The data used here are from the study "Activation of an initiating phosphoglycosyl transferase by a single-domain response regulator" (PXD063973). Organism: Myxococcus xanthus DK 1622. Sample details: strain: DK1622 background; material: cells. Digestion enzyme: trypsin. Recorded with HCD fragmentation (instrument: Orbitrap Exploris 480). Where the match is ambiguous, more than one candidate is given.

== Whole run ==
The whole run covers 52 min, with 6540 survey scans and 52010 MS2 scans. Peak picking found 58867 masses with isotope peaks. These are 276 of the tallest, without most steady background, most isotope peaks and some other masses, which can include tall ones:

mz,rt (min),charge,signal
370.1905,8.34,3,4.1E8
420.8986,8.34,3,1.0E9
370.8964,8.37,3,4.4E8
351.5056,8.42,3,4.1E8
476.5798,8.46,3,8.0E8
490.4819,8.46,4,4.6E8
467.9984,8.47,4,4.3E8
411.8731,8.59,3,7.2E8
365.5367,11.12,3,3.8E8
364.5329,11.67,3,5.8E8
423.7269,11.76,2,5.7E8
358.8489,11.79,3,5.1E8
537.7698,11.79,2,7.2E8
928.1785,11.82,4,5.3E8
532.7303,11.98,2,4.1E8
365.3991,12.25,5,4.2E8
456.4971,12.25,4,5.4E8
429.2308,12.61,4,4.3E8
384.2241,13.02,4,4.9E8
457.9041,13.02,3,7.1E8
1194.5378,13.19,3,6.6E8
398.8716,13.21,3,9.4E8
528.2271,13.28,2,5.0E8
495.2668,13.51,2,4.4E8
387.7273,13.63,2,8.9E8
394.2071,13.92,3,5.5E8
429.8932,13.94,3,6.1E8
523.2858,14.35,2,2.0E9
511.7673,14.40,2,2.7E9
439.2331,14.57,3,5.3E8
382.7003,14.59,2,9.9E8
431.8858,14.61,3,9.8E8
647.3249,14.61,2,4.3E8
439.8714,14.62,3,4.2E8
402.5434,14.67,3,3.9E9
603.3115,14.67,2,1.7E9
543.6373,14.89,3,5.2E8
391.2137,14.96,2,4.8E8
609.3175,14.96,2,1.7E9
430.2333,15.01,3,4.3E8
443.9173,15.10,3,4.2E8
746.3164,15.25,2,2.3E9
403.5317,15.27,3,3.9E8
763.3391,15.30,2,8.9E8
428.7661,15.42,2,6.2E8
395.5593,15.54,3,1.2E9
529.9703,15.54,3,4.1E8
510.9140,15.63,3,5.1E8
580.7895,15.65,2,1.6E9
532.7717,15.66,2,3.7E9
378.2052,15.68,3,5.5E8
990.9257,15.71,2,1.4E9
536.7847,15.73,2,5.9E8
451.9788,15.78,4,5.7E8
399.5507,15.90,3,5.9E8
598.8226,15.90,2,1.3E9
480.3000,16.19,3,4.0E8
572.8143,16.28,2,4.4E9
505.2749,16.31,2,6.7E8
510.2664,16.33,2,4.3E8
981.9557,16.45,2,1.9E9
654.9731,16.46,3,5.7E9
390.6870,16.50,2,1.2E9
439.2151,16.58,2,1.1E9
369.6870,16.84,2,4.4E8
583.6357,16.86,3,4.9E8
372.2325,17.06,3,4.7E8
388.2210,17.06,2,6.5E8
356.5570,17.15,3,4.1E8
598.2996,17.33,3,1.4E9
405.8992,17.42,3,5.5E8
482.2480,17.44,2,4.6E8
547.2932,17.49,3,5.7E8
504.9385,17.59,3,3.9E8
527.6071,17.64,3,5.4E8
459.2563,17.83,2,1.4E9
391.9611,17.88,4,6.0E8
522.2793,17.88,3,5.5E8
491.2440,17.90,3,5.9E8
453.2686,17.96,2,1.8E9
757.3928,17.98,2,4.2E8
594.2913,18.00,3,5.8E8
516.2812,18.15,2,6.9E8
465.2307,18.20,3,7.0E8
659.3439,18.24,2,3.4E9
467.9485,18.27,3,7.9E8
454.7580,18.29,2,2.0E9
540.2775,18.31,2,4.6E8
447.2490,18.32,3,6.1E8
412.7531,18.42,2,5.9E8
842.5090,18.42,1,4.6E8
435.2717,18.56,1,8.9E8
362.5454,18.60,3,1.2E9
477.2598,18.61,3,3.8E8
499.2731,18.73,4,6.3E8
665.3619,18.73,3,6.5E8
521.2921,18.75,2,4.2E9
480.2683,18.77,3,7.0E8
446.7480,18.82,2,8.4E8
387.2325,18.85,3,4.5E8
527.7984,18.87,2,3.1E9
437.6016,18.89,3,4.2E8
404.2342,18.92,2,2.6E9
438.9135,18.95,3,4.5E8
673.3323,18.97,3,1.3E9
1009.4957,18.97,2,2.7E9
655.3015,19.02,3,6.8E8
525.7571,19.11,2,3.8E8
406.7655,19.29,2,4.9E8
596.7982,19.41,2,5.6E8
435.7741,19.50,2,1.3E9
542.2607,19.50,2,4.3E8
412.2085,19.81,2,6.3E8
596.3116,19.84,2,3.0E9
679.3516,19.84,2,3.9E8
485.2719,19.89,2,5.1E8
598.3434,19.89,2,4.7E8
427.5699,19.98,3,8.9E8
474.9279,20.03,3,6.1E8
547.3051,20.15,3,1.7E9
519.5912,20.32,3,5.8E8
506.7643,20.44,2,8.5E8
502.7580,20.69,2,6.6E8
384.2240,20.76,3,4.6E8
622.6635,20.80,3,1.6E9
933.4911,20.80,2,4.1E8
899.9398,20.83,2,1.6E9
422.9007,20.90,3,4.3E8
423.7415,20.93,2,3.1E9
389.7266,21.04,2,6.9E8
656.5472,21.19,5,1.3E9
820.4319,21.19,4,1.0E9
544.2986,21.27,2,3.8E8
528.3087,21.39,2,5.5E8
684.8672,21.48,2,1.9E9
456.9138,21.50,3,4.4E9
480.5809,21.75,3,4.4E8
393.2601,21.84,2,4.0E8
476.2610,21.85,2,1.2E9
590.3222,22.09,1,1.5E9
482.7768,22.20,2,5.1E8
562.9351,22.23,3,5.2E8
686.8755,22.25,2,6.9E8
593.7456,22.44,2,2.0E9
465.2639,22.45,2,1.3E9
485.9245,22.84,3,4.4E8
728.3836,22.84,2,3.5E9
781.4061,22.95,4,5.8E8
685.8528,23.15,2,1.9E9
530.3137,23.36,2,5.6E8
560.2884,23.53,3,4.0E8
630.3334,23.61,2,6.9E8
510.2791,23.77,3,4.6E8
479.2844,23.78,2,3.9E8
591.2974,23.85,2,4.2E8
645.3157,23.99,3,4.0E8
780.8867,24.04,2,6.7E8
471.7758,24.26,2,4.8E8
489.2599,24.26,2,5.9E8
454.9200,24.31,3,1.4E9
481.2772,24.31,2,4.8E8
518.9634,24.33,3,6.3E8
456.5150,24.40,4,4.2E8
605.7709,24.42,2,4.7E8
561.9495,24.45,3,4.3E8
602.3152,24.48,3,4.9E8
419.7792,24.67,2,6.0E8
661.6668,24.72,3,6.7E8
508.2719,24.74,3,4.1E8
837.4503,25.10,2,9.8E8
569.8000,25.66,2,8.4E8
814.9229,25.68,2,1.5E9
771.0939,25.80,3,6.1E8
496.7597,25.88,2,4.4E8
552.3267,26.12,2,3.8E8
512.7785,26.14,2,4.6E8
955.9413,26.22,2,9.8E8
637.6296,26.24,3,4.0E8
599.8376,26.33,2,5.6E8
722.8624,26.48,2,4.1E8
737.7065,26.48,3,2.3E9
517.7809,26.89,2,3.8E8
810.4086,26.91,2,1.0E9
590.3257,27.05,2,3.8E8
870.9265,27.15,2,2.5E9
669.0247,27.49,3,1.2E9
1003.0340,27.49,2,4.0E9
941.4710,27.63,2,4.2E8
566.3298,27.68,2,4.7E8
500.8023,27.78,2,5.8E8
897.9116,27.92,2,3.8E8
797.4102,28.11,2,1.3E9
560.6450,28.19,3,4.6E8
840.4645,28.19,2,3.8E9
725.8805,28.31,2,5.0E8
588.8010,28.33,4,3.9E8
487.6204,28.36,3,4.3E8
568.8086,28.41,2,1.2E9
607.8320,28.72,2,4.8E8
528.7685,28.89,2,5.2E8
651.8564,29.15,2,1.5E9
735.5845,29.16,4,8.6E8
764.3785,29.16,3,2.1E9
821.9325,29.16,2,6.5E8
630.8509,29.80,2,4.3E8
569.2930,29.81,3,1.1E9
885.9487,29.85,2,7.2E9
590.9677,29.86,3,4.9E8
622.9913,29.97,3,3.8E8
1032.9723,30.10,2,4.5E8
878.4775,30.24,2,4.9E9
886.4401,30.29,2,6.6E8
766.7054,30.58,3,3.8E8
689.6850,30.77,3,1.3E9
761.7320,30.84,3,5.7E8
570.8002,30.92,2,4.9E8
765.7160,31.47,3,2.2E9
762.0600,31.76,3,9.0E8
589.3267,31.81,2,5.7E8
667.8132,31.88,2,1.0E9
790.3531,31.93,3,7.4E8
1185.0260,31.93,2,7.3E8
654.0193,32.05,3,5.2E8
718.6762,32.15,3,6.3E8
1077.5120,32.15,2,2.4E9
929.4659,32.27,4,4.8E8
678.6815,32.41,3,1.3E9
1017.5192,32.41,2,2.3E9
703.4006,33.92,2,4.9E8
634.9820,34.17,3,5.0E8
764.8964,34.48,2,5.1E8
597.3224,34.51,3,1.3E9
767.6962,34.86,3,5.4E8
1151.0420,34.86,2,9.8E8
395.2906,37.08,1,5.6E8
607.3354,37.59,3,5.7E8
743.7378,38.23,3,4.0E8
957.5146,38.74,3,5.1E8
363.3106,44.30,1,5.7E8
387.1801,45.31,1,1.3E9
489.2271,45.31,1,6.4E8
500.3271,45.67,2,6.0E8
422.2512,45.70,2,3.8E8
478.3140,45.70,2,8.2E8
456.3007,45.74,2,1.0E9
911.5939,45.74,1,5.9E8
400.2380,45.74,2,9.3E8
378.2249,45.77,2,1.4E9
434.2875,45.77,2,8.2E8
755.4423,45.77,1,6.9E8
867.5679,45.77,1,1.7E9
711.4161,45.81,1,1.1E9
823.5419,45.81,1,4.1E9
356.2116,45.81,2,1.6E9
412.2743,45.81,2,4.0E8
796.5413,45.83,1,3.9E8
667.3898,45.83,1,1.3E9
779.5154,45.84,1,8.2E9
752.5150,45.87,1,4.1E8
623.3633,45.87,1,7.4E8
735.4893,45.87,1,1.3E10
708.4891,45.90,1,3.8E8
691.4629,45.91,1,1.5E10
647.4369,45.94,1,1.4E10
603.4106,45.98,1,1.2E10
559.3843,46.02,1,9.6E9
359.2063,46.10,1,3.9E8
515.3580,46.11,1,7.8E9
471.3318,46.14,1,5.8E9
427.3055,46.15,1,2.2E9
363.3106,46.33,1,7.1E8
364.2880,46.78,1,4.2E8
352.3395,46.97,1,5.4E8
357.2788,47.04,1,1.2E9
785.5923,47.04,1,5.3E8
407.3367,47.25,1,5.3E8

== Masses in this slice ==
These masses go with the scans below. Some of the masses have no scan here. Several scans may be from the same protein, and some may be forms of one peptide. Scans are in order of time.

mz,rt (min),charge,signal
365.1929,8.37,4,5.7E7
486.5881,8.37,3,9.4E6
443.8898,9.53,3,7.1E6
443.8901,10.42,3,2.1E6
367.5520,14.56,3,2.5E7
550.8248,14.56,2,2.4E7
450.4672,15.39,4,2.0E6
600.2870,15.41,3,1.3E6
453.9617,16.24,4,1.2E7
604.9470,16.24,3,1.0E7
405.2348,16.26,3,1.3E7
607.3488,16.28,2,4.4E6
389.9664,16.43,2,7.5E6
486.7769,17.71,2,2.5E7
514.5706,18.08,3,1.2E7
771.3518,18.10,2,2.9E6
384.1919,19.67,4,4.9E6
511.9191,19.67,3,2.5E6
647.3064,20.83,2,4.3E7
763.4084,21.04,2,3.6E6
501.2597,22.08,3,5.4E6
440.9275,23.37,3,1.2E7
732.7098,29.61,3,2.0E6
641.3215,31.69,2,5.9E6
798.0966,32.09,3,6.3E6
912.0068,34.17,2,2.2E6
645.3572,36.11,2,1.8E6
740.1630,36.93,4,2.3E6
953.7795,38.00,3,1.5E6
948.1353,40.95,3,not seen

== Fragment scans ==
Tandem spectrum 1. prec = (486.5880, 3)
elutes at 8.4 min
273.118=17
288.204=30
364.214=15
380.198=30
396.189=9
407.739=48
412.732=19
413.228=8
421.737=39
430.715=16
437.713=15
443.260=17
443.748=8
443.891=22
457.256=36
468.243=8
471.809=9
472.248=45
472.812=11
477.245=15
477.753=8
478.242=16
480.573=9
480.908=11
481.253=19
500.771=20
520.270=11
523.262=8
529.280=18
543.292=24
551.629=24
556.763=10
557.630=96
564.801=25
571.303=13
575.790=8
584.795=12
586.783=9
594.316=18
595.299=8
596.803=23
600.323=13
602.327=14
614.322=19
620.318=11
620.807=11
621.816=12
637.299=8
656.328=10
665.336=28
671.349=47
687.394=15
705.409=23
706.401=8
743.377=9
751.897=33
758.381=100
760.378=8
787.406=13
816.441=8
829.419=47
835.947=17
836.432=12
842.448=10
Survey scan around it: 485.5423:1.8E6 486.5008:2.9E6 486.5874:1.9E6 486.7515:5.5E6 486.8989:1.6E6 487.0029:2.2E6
Candidate peptides: {"KHFGQDRELEAK": 0.90}
Fragment annotation: 523.262 = y(9)(2+), 596.803 = y(10)(2+), 665.336 = y(11)(2+), 443.891 = y(11)(3+), 413.228 = b(3), 620.807 = b(10)(2+), 656.328 = b(11)(2+), 571.303 = y(5)-18, 364.214 = y(6)-18(2+), 842.448 = y(7)-18, 480.908 = precursor-17(3+)

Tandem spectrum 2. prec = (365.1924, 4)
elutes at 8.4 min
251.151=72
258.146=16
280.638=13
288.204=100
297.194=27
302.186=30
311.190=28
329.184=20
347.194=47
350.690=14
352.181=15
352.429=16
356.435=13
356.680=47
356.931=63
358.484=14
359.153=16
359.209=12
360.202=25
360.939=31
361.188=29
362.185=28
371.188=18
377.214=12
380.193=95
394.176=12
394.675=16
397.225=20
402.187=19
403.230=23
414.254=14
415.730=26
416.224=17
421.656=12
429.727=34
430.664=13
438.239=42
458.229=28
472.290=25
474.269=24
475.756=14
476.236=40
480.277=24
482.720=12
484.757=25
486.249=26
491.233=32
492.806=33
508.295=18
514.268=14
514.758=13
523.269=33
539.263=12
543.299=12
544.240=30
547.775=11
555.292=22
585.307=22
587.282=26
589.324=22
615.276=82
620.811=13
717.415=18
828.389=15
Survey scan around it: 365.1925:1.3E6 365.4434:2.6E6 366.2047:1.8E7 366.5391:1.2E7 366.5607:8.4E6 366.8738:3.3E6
Candidate peptides: {"KHFGQDRELEAK": 0.90}
Fragment annotation: 347.194 = y(3), 589.324 = y(5), 523.269 = y(9)(2+), 620.811 = b(10)(2+), 329.184 = y(3)-18, 486.249 = y(8)-17(2+), 514.268 = y(9)-18(2+), 514.758 = y(9)-17(2+), 491.233 = b(8)-17(2+), 547.775 = b(9)-17(2+), 360.939 = precursor-17(4+), 361.188 = precursor-17(4+) 13C

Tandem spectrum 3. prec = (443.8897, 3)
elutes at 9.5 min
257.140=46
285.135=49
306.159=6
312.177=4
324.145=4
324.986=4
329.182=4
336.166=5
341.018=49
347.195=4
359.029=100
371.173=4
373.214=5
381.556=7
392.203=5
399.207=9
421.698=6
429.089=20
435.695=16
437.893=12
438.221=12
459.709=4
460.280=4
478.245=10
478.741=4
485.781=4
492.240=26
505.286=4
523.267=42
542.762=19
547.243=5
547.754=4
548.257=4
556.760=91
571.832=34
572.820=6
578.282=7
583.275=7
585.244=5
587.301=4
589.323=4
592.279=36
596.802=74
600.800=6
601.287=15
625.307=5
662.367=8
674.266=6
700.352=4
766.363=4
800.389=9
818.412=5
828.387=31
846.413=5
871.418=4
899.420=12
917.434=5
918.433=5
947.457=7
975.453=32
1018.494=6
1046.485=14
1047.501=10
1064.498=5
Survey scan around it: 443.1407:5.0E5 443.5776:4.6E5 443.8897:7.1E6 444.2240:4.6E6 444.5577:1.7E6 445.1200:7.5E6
Against scan 2, the neutral mass is about 128.09 Da lighter. Shared peaks include scan 2's y(3), y(5) and y(9)(2+). Moved by the same mass, divided by the ion's charge: scan 2's b(10)(2+) to 556.760 (b(9)(2+) here).
Candidate peptides: {"HFGQDRELEAK": 0.99}
Fragment annotation: 347.195 = y(3), 460.280 = y(4), 589.323 = y(5), 373.214 = y(6)(2+), 523.267 = y(9)(2+), 596.802 = y(10)(2+), 285.135 = b(2), 585.244 = b(5), 371.173 = b(6)(2+), 435.695 = b(7)(2+), 492.240 = b(8)(2+), 556.760 = b(9)(2+), 592.279 = b(10)(2+), 329.182 = y(3)-18, 324.145 = b(3)-18, 547.754 = b(9)-18(2+), 583.275 = b(10)-18(2+), 257.140 = a(2), 437.893 = precursor-18(3+), 438.221 = precursor-17(3+), 548.257 = b(9)-18(2+) 13C

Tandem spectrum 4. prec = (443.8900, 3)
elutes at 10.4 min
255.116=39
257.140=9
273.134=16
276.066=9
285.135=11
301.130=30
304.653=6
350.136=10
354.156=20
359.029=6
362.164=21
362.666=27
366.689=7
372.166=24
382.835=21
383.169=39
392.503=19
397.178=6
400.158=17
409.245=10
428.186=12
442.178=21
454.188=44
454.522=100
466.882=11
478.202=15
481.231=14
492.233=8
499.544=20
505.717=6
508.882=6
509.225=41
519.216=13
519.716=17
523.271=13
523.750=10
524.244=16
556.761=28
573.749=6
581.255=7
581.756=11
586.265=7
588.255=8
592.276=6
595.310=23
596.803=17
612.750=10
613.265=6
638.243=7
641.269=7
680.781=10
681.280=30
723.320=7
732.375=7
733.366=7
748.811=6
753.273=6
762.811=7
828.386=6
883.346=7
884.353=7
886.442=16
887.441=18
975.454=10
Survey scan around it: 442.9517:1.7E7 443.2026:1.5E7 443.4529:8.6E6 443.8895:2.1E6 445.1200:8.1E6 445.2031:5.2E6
The same precursor as scan 3. The peaks in common include that scan's b(2), b(8)(2+), b(9)(2+), b(10)(2+), y(9)(2+) and y(10)(2+).
Candidate peptides: {"HFGQDRELEAK": 0.90}
Fragment annotation: 523.271 = y(9)(2+), 596.803 = y(10)(2+), 285.135 = b(2), 492.233 = b(8)(2+), 556.761 = b(9)(2+), 592.276 = b(10)(2+), 723.320 = b(6)-18, 362.164 = b(6)-18(2+), 362.666 = b(6)-17(2+), 257.140 = a(2)

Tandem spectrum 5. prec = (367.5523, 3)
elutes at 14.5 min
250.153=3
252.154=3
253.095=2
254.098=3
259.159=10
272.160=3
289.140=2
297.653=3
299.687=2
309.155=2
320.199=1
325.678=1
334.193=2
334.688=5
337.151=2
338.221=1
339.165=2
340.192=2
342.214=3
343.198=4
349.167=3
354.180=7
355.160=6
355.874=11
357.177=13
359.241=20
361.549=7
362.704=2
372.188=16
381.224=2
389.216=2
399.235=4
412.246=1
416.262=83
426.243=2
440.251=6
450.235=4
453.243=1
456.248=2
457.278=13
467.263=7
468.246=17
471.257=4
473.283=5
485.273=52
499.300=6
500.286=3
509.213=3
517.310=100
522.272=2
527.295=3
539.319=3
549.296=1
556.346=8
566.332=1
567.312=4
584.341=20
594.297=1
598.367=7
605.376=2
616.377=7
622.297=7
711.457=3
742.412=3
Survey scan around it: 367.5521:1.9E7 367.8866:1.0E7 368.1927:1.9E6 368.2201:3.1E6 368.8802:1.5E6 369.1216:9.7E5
Candidate peptides: {"KNEIVTGIAR": 0.99}
Fragment annotation: 359.241 = y(3), 416.262 = y(4), 517.310 = y(5), 259.159 = y(5)(2+), 616.377 = y(6), 372.188 = b(3), 485.273 = b(4), 584.341 = b(5), 343.198 = b(6)(2+), 742.412 = b(7), 342.214 = y(3)-17, 399.235 = y(4)-17, 499.300 = y(5)-18, 500.286 = y(5)-17, 250.153 = y(5)-18(2+), 598.367 = y(6)-18, 299.687 = y(6)-18(2+), 711.457 = y(7)-18, 354.180 = b(3)-18, 355.160 = b(3)-17, 467.263 = b(4)-18, 468.246 = b(4)-17, 566.332 = b(5)-18, 567.312 = b(5)-17, 334.193 = b(6)-18(2+), 334.688 = b(6)-17(2+), 362.704 = b(7)-18(2+), 457.278 = a(4), 556.346 = a(5), 361.549 = precursor-18(3+), 272.160 = int(TGI), 339.165 = int(NEI-18), 357.177 = int(NEI), 456.248 = int(NEIV)

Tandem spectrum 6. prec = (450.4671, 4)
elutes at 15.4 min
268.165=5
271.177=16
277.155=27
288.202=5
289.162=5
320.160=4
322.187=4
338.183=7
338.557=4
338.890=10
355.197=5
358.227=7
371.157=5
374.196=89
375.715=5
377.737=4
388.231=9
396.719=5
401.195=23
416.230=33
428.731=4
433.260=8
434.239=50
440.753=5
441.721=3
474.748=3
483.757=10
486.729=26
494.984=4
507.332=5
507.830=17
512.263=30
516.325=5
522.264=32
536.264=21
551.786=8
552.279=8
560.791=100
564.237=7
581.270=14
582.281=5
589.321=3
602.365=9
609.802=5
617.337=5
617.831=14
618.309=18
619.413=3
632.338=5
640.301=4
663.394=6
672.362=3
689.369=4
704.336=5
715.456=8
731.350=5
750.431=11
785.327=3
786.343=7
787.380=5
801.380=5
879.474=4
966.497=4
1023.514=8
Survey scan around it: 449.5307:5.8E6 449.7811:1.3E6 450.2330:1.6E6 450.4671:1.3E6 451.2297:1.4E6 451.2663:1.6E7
Candidate peptides: {"TRDAERENVFNEYR": 0.90}
Fragment annotation: 338.183 = y(2), 581.270 = y(4), 486.729 = b(8)(2+), 536.264 = b(9)(2+), 609.802 = b(10)(2+), 731.350 = b(12)(2+), 564.237 = y(4)-17
Likely co-fragmented peptide: IDPGSESFKVNR, 3+, precursor 450.23. Ions: 289.162 = y(2), 388.231 = y(3), 516.325 = y(4), 663.394 = y(5), 750.431 = y(6), 879.474 = y(7), 966.497 = y(8)

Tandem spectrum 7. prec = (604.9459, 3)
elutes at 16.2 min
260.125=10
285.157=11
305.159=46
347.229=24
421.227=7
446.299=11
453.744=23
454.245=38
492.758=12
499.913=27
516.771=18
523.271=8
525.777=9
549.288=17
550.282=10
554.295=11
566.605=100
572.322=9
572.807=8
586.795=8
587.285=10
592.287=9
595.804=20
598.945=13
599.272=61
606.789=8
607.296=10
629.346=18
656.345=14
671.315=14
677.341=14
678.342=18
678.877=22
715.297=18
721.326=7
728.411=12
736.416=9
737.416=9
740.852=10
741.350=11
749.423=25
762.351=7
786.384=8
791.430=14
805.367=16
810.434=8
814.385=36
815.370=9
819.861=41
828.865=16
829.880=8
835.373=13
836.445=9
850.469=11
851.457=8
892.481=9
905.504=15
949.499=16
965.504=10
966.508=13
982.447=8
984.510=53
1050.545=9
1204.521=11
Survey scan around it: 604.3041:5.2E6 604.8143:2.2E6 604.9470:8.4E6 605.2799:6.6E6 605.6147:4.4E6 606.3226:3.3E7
Candidate peptides: {"DAERENVFNEYRDR": 0.99}
Fragment annotation: 305.159 = y(4)(2+), 606.789 = y(9)(2+), 671.315 = y(10)(2+), 499.913 = y(11)(3+), 566.605 = y(13)(3+), 715.297 = b(6), 1204.521 = b(10), 762.351 = b(12)(2+), 819.861 = b(13)(2+), 592.287 = y(4)-17, 721.326 = y(5)-17, 835.373 = y(6)-17, 982.447 = y(7)-17, 740.852 = y(11)-17(2+), 805.367 = y(12)-17(2+), 598.945 = precursor-18(3+), 599.272 = precursor-17(3+), 607.296 = y(9)(2+) 13C, 741.350 = y(11)-17(2+) 13C

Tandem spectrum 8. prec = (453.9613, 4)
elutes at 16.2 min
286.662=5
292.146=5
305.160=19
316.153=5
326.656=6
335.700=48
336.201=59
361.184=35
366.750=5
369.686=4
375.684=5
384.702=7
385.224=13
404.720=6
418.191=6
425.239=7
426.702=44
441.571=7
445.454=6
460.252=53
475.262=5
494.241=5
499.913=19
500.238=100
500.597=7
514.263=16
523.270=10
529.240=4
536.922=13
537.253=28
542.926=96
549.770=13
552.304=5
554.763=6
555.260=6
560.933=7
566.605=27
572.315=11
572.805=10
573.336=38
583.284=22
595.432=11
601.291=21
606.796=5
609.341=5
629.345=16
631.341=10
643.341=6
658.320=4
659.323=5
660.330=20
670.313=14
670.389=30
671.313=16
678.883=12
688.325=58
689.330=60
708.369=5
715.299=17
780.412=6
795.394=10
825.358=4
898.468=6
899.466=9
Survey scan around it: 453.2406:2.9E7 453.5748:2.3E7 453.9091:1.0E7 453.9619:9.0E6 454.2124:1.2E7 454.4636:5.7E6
The same neutral mass as scan 7, in a different charge state and at about the same time. Shared peaks include scan 7's b(6), y(4)(2+), y(9)(2+), y(10)(2+), y(11)(3+) and y(13)(3+).
Candidate peptides: {"DAERENVFNEYRDR": 0.99}
Fragment annotation: 305.160 = y(4)(2+), 426.702 = y(6)(2+), 500.238 = y(7)(2+), 549.770 = y(8)(2+), 606.796 = y(9)(2+), 671.313 = y(10)(2+), 499.913 = y(11)(3+), 542.926 = y(12)(3+), 566.605 = y(13)(3+), 715.299 = b(6), 418.191 = y(6)-17(2+), 529.240 = b(9)-18(2+)
Likely co-fragmented peptide: RIDESSPLVDAR, 3+, precursor 453.24. Ions: 361.184 = y(3), 460.252 = y(4), 514.263 = b(4), 573.336 = y(5), 601.291 = b(5), 670.389 = y(6), 688.325 = b(6), 898.468 = b(8)

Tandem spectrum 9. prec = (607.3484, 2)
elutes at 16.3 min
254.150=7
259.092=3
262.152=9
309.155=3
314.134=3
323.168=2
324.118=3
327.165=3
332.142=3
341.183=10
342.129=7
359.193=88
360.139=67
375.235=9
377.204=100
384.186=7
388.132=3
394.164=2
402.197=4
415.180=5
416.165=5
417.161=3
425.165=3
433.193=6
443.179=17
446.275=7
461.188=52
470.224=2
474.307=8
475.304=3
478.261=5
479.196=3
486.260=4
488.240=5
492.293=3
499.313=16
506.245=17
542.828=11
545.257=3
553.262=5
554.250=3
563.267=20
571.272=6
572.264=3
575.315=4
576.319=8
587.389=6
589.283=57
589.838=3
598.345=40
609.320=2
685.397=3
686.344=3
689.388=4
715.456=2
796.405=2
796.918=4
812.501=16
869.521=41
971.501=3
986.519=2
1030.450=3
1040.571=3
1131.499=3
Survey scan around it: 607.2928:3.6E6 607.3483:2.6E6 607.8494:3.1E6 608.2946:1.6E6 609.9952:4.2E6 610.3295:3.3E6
Candidate peptides: {"ESKGPQIVLSR": 0.99}
Fragment annotation: 262.152 = y(2), 375.235 = y(3), 474.307 = y(4), 587.389 = y(5), 812.501 = y(7), 869.521 = y(8), 499.313 = y(9)(2+), 542.828 = y(10)(2+), 402.197 = b(4), 327.165 = b(3)-18, 384.186 = b(4)-18, 598.345 = precursor-18(2+)

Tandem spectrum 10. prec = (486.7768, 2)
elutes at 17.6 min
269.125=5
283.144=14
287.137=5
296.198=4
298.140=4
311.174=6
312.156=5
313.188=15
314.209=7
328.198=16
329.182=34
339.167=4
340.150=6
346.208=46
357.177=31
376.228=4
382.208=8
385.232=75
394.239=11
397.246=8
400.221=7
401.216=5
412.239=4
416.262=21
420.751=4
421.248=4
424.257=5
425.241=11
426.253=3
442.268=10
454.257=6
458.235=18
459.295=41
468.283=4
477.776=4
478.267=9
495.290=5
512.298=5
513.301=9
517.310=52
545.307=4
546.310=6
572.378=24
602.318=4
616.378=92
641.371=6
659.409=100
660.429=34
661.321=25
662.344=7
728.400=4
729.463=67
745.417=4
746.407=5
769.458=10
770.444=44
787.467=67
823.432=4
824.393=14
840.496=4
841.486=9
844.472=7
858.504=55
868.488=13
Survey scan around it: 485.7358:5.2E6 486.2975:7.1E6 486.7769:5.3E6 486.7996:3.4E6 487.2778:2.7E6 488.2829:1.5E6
Relative to scan 5, the neutral mass is about 128.10 Da lighter. Recurring here: scan 5's y(4), y(5) and y(6). Shifted by that mass: scan 5's b(4) to 357.177 (b(3) here).
Candidate peptides: {"NEIVTGIAR": 0.99}
Fragment annotation: 416.262 = y(4), 517.310 = y(5), 616.378 = y(6), 729.463 = y(7), 858.504 = y(8), 357.177 = b(3), 840.496 = y(8)-18, 841.486 = y(8)-17, 420.751 = y(8)-18(2+), 421.248 = y(8)-17(2+), 339.167 = b(3)-18, 340.150 = b(3)-17, 329.182 = a(3), 477.776 = precursor-18(2+), 478.267 = precursor-17(2+), 296.198 = int(IVT-18), 314.209 = int(IVT)
Likely co-fragmented peptide: LAQSLIQAK, 2+, precursor 486.30. Ions: 313.188 = b(3), 346.208 = y(3), 400.221 = b(4), 459.295 = y(4), 513.301 = b(5), 572.378 = y(5), 659.409 = y(6), 787.467 = y(7)

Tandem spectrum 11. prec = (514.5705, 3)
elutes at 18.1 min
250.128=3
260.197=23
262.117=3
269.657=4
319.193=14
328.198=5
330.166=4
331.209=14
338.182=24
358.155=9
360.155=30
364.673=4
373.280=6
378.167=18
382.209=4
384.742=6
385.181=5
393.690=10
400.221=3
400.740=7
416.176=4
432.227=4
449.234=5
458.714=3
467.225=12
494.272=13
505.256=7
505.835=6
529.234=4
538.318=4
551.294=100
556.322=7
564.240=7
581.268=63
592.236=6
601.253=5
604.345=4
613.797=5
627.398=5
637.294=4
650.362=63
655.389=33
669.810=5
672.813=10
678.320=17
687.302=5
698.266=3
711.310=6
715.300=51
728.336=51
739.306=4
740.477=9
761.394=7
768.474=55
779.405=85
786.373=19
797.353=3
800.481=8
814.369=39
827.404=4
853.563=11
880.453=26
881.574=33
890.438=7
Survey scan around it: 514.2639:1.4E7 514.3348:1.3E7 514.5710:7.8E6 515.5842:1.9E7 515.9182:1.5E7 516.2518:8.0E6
Against scan 6, the neutral mass is about 257.15 Da lighter. Recurring here: scan 6's y(2) and y(4). Shifted by that mass, divided by the ion's charge: that scan's b(8)(2+) to 358.155 (b(6)(2+) here).
Candidate peptides: {"DAERENVFNEYR": 0.99}
Fragment annotation: 338.182 = y(2), 467.225 = y(3), 581.268 = y(4), 728.336 = y(5), 364.673 = y(5)(2+), 827.404 = y(6), 613.797 = y(9)(2+), 678.320 = y(10)(2+), 601.253 = b(5), 715.300 = b(6), 358.155 = b(6)(2+), 814.369 = b(7), 564.240 = y(4)-17, 711.310 = y(5)-17, 669.810 = y(10)-17(2+), 529.234 = b(9)-18(2+), 687.302 = a(6), 786.373 = a(7)
Likely co-fragmented peptide: FTEVGYVGR, 2+, precursor 514.26. Ions: 331.209 = y(3), 378.167 = b(3), 494.272 = y(4), 551.294 = y(5), 650.362 = y(6), 779.405 = y(7), 880.453 = y(8)

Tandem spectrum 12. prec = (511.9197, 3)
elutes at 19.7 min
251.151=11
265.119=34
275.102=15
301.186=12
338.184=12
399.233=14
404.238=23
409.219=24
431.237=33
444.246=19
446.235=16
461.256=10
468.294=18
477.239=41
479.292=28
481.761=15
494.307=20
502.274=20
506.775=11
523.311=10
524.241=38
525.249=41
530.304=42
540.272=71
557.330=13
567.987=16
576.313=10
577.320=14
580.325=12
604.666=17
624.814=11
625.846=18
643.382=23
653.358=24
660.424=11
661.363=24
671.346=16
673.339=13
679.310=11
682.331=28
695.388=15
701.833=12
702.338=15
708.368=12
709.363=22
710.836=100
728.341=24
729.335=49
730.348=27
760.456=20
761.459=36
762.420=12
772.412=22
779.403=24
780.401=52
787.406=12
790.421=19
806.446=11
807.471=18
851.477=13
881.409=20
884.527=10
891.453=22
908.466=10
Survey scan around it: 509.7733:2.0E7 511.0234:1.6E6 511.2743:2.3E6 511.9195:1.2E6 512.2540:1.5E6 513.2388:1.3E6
Candidate peptides: {"IGDEDLTHLPMHR": 0.99}
Fragment annotation: 540.272 = y(4), 653.358 = y(5), 790.421 = y(6), 891.453 = y(7), 446.235 = y(7)(2+), 624.814 = y(10)(2+), 682.331 = y(11)(2+), 710.836 = y(12)(2+), 881.409 = b(8), 701.833 = y(12)-18(2+), 702.338 = y(12)-18(2+) 13C

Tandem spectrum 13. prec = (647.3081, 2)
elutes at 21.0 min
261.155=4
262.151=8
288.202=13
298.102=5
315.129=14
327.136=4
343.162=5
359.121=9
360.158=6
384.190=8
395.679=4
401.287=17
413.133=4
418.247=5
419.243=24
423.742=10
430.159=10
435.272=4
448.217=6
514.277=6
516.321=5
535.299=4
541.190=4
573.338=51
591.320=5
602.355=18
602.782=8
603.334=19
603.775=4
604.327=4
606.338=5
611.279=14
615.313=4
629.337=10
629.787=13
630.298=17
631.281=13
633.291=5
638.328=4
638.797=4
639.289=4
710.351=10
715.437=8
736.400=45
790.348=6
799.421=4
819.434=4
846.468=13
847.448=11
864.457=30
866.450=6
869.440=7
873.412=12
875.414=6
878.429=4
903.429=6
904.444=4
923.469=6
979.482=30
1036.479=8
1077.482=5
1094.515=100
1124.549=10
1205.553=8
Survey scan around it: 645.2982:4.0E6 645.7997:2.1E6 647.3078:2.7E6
Candidate peptides: {"AQDDQYGDILR": 0.99}
Fragment annotation: 288.202 = y(2), 401.287 = y(3), 516.321 = y(4), 573.338 = y(5), 736.400 = y(6), 864.457 = y(7), 979.482 = y(8), 1094.515 = y(9), 315.129 = b(3), 430.159 = b(4), 1077.482 = y(9)-17, 1205.553 = y(10)-17, 602.782 = y(10)-18(2+), 298.102 = b(3)-17, 413.133 = b(4)-17, 541.190 = b(5)-17, 638.797 = precursor-17(2+), 359.121 = int(QDD)

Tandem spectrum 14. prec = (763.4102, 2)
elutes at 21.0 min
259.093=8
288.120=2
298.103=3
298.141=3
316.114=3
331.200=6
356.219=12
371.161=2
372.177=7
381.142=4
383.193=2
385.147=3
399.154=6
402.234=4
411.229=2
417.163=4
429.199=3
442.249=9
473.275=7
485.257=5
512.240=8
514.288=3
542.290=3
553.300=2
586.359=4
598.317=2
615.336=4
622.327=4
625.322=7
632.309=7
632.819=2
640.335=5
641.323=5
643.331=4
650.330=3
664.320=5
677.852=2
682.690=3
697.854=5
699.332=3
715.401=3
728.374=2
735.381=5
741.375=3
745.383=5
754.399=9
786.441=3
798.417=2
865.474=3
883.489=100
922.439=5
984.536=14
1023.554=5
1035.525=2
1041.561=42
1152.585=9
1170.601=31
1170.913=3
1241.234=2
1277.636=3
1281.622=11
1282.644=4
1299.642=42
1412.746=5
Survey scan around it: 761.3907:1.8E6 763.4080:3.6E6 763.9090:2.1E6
Candidate peptides: {"ILEEGTPAEIAASPK": 0.99}
Fragment annotation: 331.200 = y(3), 402.234 = y(4), 473.275 = y(5), 586.359 = y(6), 715.401 = y(7), 786.441 = y(8), 883.489 = y(9), 442.249 = y(9)(2+), 984.536 = y(10), 1041.561 = y(11), 1170.601 = y(12), 1299.642 = y(13), 650.330 = y(13)(2+), 1412.746 = y(14), 356.219 = b(3), 485.257 = b(4), 542.290 = b(5), 643.331 = b(6), 1282.644 = b(13), 865.474 = y(9)-18, 1023.554 = y(11)-18, 1152.585 = y(12)-18, 1281.622 = y(13)-18, 641.323 = y(13)-18(2+), 697.854 = y(14)-18(2+), 625.322 = b(6)-18, 922.439 = b(9)-18, 1035.525 = b(10)-18, 514.288 = a(5), 615.336 = a(6), 754.399 = precursor-18(2+), 259.093 = int(EE), 288.120 = int(EGT), 298.103 = int(EEG-18), 298.141 = int(PAE), 316.114 = int(EEG), 372.177 = int(LEE), 417.163 = int(EEGT), 429.199 = int(LEEG), 553.300 = int(PAEIAA)

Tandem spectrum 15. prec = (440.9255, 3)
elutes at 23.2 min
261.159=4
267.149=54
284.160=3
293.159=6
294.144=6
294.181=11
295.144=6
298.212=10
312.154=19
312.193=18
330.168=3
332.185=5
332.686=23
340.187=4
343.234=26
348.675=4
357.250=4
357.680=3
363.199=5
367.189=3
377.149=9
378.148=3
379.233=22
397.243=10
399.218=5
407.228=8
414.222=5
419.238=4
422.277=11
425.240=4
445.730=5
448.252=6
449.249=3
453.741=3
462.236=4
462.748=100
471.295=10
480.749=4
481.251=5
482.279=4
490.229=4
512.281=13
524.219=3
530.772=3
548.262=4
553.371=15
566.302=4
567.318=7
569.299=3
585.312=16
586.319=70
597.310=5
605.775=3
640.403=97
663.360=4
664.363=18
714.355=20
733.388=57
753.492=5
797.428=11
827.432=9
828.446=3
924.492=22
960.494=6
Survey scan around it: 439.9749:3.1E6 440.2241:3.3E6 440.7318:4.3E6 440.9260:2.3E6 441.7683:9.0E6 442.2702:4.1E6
Candidate peptides: {"ALLVPLEHATTR": 0.99}
Fragment annotation: 448.252 = y(4), 585.312 = y(5), 293.159 = y(5)(2+), 714.355 = y(6), 357.680 = y(6)(2+), 827.432 = y(7), 414.222 = y(7)(2+), 924.492 = y(8), 462.748 = y(8)(2+), 512.281 = y(9)(2+), 298.212 = b(3), 348.675 = y(6)-18(2+), 453.741 = y(8)-18(2+), 340.187 = int(PLE)
Likely co-fragmented peptide: ELSLPPVK, 2+, precursor 441.77. Ions: 330.168 = b(3), 343.234 = y(3), 553.371 = y(5), 640.403 = y(6), 753.492 = y(7)

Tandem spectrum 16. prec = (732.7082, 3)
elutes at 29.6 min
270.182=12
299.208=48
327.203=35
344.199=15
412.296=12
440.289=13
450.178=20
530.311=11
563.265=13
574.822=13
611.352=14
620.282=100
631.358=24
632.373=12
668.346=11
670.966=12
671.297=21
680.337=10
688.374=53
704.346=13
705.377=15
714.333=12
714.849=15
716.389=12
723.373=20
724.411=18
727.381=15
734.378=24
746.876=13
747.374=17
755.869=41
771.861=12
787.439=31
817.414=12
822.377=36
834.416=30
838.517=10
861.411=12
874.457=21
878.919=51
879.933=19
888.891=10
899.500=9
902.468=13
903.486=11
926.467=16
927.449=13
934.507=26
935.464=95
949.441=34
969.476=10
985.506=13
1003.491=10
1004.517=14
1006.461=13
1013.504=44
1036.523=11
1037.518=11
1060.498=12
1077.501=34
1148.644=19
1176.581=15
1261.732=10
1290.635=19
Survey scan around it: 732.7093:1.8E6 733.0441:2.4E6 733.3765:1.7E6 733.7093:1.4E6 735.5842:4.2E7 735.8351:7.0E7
Candidate peptides: {"GLGVLITDHNVQDTLGIC(cam)DR": 0.99}
Fragment annotation: 450.178 = y(3), 563.265 = y(4), 620.282 = y(5), 834.416 = y(7), 949.441 = y(8), 1077.501 = y(9), 1176.581 = y(10), 714.333 = y(12)(2+), 771.861 = y(13)(2+), 822.377 = y(14)(2+), 878.919 = y(15)(2+), 935.464 = y(16)(2+), 1013.504 = y(18)(2+), 327.203 = b(4), 440.289 = b(5), 926.467 = y(16)-18(2+), 723.373 = b(14)-18(2+), 299.208 = a(4), 412.296 = a(5), 270.182 = int(LGV)

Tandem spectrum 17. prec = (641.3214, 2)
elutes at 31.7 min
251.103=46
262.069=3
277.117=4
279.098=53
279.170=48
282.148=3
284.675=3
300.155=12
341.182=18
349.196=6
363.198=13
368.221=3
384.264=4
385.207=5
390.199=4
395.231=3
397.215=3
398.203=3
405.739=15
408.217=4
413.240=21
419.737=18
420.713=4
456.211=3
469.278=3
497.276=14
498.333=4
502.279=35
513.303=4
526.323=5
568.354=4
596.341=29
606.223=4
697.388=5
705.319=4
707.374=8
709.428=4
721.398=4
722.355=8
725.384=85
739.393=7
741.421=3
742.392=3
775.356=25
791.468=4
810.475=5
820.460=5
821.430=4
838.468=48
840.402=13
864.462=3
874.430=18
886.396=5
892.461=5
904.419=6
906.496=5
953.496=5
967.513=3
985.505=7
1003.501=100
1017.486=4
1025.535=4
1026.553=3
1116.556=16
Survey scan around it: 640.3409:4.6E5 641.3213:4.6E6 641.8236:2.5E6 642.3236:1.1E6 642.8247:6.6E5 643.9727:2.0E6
Candidate peptides: {"YDPDKGVVELF": 0.99}
Fragment annotation: 279.170 = y(2), 408.217 = y(3), 791.468 = y(7), 906.496 = y(8), 502.279 = y(9)(2+), 279.098 = b(2), 775.356 = b(7), 874.430 = b(8), 1116.556 = b(10), 390.199 = y(3)-18, 251.103 = a(2), 341.182 = int(PDK), 384.264 = int(KGVV), 385.207 = int(GVVE), 398.203 = int(PDKG), 456.211 = int(DPDK), 497.276 = int(PDKGV), 596.341 = int(PDKGVV)

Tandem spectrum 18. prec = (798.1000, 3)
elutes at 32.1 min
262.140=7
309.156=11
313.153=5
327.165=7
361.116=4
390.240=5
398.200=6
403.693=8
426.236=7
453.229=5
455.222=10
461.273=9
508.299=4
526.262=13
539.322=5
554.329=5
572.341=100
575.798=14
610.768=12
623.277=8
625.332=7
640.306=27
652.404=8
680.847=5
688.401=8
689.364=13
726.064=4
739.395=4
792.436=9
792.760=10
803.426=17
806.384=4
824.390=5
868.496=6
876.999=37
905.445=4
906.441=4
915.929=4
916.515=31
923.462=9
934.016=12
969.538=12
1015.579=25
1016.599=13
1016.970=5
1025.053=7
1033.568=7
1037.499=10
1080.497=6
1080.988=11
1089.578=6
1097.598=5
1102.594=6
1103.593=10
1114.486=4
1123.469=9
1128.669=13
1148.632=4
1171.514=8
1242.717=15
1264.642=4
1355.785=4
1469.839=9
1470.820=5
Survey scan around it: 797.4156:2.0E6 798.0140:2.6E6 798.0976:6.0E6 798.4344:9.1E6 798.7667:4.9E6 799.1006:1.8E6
Candidate peptides: {"PTQQANPSVNLNLVLDQVAKDK": 0.99}
Fragment annotation: 262.140 = y(2), 390.240 = y(3), 461.273 = y(4), 688.401 = y(6), 803.426 = y(7), 916.515 = y(8), 1015.579 = y(9), 508.299 = y(9)(2+), 1128.669 = y(10), 1242.717 = y(11), 1355.785 = y(12), 1469.839 = y(13), 876.999 = y(16)(2+), 934.016 = y(17)(2+), 969.538 = y(18)(2+), 1033.568 = y(19)(2+), 1097.598 = y(20)(2+), 327.165 = b(3), 455.222 = b(4), 526.262 = b(5), 640.306 = b(6), 824.390 = b(8), 923.462 = b(9), 1037.499 = b(10), 1264.642 = b(12), 868.496 = y(16)-17(2+), 1025.053 = y(19)-17(2+), 309.156 = b(3)-18, 623.277 = b(6)-17, 806.384 = b(8)-18, 905.445 = b(9)-18, 906.441 = b(9)-17, 792.436 = precursor-17(3+), 625.332 = int(PSVNLN)

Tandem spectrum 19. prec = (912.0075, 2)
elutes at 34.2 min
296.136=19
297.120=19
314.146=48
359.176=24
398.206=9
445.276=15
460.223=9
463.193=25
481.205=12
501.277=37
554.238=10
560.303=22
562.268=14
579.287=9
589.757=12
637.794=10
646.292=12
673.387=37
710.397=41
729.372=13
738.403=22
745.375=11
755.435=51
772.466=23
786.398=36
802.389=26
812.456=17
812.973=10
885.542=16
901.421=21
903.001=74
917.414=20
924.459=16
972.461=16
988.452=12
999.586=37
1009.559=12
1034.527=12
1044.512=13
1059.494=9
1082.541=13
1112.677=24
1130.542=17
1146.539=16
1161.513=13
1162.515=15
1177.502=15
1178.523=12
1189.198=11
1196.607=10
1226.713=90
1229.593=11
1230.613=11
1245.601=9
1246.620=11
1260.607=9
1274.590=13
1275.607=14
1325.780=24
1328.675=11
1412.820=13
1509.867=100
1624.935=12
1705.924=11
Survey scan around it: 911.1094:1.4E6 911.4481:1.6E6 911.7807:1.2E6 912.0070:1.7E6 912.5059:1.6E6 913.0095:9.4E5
Candidate peptides: {"QANPSVNLNLVLDQVAK": 0.99}
Fragment annotation: 445.276 = y(4), 560.303 = y(5), 673.387 = y(6), 772.466 = y(7), 885.542 = y(8), 999.586 = y(9), 1112.677 = y(10), 1226.713 = y(11), 1325.780 = y(12), 1412.820 = y(13), 1509.867 = y(14), 755.435 = y(14)(2+), 812.456 = y(15)(2+), 314.146 = b(3), 296.136 = b(3)-18, 297.120 = b(3)-17, 481.205 = b(5)-17, 579.287 = b(6)-18, 1034.527 = b(10)-17, 903.001 = precursor-18(2+), 398.206 = int(NPSV)

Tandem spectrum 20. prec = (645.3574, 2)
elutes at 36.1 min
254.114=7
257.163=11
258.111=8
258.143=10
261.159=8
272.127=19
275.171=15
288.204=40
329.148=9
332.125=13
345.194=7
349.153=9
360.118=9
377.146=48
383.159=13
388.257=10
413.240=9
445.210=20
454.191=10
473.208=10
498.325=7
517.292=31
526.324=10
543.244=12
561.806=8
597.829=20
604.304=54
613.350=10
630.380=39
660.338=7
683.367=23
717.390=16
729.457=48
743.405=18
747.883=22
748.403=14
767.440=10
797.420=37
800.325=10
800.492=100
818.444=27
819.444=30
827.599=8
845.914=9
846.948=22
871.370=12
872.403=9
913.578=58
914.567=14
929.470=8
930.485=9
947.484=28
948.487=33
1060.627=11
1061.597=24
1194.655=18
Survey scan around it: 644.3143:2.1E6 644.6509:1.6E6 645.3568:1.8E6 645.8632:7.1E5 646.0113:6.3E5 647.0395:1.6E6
Candidate peptides: {"DNFLAVLELQK": 0.99}
Fragment annotation: 275.171 = y(2), 388.257 = y(3), 517.292 = y(4), 630.380 = y(5), 729.457 = y(6), 800.492 = y(7), 913.578 = y(8), 1060.627 = y(9), 377.146 = b(3), 660.338 = b(6), 257.163 = y(2)-18, 258.143 = y(2)-17, 613.350 = y(5)-17, 360.118 = b(3)-17, 473.208 = b(4)-17, 349.153 = a(3), 413.240 = int(AVLE)

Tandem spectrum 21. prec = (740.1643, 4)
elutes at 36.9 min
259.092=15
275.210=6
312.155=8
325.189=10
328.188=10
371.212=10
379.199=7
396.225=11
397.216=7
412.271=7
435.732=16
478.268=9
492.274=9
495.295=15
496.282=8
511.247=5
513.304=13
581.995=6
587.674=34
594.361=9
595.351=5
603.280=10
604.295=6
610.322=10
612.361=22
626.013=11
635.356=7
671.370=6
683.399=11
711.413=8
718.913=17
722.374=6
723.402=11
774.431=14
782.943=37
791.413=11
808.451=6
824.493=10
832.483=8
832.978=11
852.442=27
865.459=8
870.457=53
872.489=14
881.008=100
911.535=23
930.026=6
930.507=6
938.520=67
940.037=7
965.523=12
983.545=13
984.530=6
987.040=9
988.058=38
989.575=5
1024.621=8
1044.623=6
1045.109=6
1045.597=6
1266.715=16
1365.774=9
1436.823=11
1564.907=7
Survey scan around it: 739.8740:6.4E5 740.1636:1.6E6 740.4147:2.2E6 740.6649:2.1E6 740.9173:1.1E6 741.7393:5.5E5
Candidate peptides: {"QAITVVEEIVDPVQAVNQISLVEAHKK": 0.99}
Fragment annotation: 275.210 = y(2), 412.271 = y(3), 711.413 = y(6), 824.493 = y(7), 911.535 = y(8), 1024.621 = y(9), 1266.715 = y(11), 1365.774 = y(12), 683.399 = y(12)(2+), 1436.823 = y(13), 718.913 = y(13)(2+), 1564.907 = y(14), 782.943 = y(14)(2+), 832.483 = y(15)(2+), 881.008 = y(16)(2+), 587.674 = y(16)(3+), 938.520 = y(17)(2+), 626.013 = y(17)(3+), 988.058 = y(18)(2+), 513.304 = b(5), 612.361 = b(6), 870.457 = b(8), 983.545 = b(9), 774.431 = y(14)-17(2+), 872.489 = y(16)-17(2+), 396.225 = b(4)-18, 397.216 = b(4)-17, 495.295 = b(5)-18, 496.282 = b(5)-17, 594.361 = b(6)-18, 595.351 = b(6)-17, 723.402 = b(7)-18, 852.442 = b(8)-18, 965.523 = b(9)-18, 259.092 = int(EE), 312.155 = int(VDP), 325.189 = int(PVQ), 328.188 = int(VVE), 832.978 = y(15)(2+) 13C

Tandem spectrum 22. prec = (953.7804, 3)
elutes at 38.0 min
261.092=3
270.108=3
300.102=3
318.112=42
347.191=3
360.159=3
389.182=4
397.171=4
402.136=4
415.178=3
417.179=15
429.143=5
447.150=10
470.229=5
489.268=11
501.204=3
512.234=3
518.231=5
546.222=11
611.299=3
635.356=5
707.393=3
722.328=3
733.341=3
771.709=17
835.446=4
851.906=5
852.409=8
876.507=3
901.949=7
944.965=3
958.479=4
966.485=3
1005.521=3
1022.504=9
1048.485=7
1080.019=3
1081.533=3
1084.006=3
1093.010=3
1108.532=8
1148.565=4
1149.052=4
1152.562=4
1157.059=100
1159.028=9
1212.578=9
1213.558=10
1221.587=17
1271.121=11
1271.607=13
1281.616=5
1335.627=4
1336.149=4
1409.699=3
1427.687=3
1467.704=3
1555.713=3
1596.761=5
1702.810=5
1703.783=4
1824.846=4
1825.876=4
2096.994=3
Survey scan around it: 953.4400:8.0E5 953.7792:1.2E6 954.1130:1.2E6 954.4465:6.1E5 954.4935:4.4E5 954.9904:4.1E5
Candidate peptides: {"GMEVEPGDELVFQIFYRDEDAAEAK isolated at M+1": 0.99}
Fragment annotation: 347.191 = y(3), 489.268 = y(5), 733.341 = y(7), 1427.687 = y(12), 1702.810 = y(14), 851.906 = y(14)(2+), 1022.504 = y(17)(2+), 1080.019 = y(18)(2+), 1108.532 = y(19)(2+), 1157.059 = y(20)(2+), 1221.587 = y(21)(2+), 1271.121 = y(22)(2+), 1335.627 = y(23)(2+), 318.112 = b(3), 417.179 = b(4), 546.222 = b(5), 1212.578 = y(21)-18(2+), 300.102 = b(3)-18, 518.231 = a(5), 261.092 = int(ME), 270.108 = int(PGD), 360.159 = int(MEV), 512.234 = int(PGDEL), 852.409 = y(14)(2+) 13C

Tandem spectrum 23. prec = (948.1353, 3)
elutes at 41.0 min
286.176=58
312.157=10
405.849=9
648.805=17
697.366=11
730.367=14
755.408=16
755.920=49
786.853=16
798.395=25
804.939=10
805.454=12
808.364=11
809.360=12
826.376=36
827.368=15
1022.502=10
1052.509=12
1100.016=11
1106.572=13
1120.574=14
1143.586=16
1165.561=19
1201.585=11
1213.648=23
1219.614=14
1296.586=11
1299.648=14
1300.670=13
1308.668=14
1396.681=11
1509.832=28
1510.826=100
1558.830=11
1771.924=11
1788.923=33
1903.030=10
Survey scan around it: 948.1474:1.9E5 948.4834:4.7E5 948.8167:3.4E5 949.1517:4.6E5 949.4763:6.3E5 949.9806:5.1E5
Candidate peptides: no confident match

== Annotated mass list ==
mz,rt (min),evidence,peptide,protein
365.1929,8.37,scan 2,KHFGQDRELEAK,nusA
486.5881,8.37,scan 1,KHFGQDRELEAK,nusA
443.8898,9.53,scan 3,HFGQDRELEAK,nusA
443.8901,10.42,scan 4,HFGQDRELEAK,nusA
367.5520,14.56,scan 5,KNEIVTGIAR,nusA
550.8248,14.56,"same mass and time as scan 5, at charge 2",KNEIVTGIAR,nusA
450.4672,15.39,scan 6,TRDAERENVFNEYR,nusA
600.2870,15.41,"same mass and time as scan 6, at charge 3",TRDAERENVFNEYR,nusA
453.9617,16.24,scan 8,DAERENVFNEYRDR,nusA
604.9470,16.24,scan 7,DAERENVFNEYRDR,nusA
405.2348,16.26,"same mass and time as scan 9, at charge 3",ESKGPQIVLSR,nusA
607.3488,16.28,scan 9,ESKGPQIVLSR,nusA
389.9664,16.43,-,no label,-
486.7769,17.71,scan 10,NEIVTGIAR,nusA
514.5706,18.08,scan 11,DAERENVFNEYR,nusA
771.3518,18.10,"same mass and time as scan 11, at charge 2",DAERENVFNEYR,nusA
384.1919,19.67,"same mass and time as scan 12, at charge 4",IGDEDLTHLPMHR,Lipopolysaccharide export system ATP-binding protein LptB (Q1DDF2)
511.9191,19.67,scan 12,IGDEDLTHLPMHR,Lipopolysaccharide export system ATP-binding protein LptB (Q1DDF2)
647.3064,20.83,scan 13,AQDDQYGDILR,nusA
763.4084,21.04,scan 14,ILEEGTPAEIAASPK,Lipopolysaccharide export system ATP-binding protein LptB (Q1DDF2)
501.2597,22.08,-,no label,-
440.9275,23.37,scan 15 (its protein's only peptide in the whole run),ALLVPLEHATTR,hemC (rests on one peptide)
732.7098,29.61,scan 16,GLGVLITDHNVQDTLGIC(cam)DR,Lipopolysaccharide export system ATP-binding protein LptB (Q1DDF2)
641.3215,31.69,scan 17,YDPDKGVVELF,nusA
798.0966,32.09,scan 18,PTQQANPSVNLNLVLDQVAKDK,nusA
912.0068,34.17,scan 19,QANPSVNLNLVLDQVAK,nusA
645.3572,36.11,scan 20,DNFLAVLELQK,Lipopolysaccharide export system ATP-binding protein LptB (Q1DDF2)
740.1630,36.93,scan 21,QAITVVEEIVDPVQAVNQISLVEAHKK,nusA
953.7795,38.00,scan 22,GMEVEPGDELVFQIFYRDEDAAEAK isolated at M+1,nusA
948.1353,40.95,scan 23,no label,-

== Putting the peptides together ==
- Scans 1, 2, 3, 4, 5, 6, 7, 8, 9, 10, 11, 13, 17, 18, 19, 21 and 22: 14 peptides of Transcription termination/antitermination protein NusA (nusA, Q1DAM8). These scans cover residues 2-23, 44-129, 153-178 and 223-233 of its 566 residues.
- Scans 12, 14, 16 and 20: 4 peptides of Lipopolysaccharide export system ATP-binding protein LptB (MXAN_1060, Q1DDF2). These scans cover residues 64-76, 99-109, 189-208 and 217-231 of its 247 residues.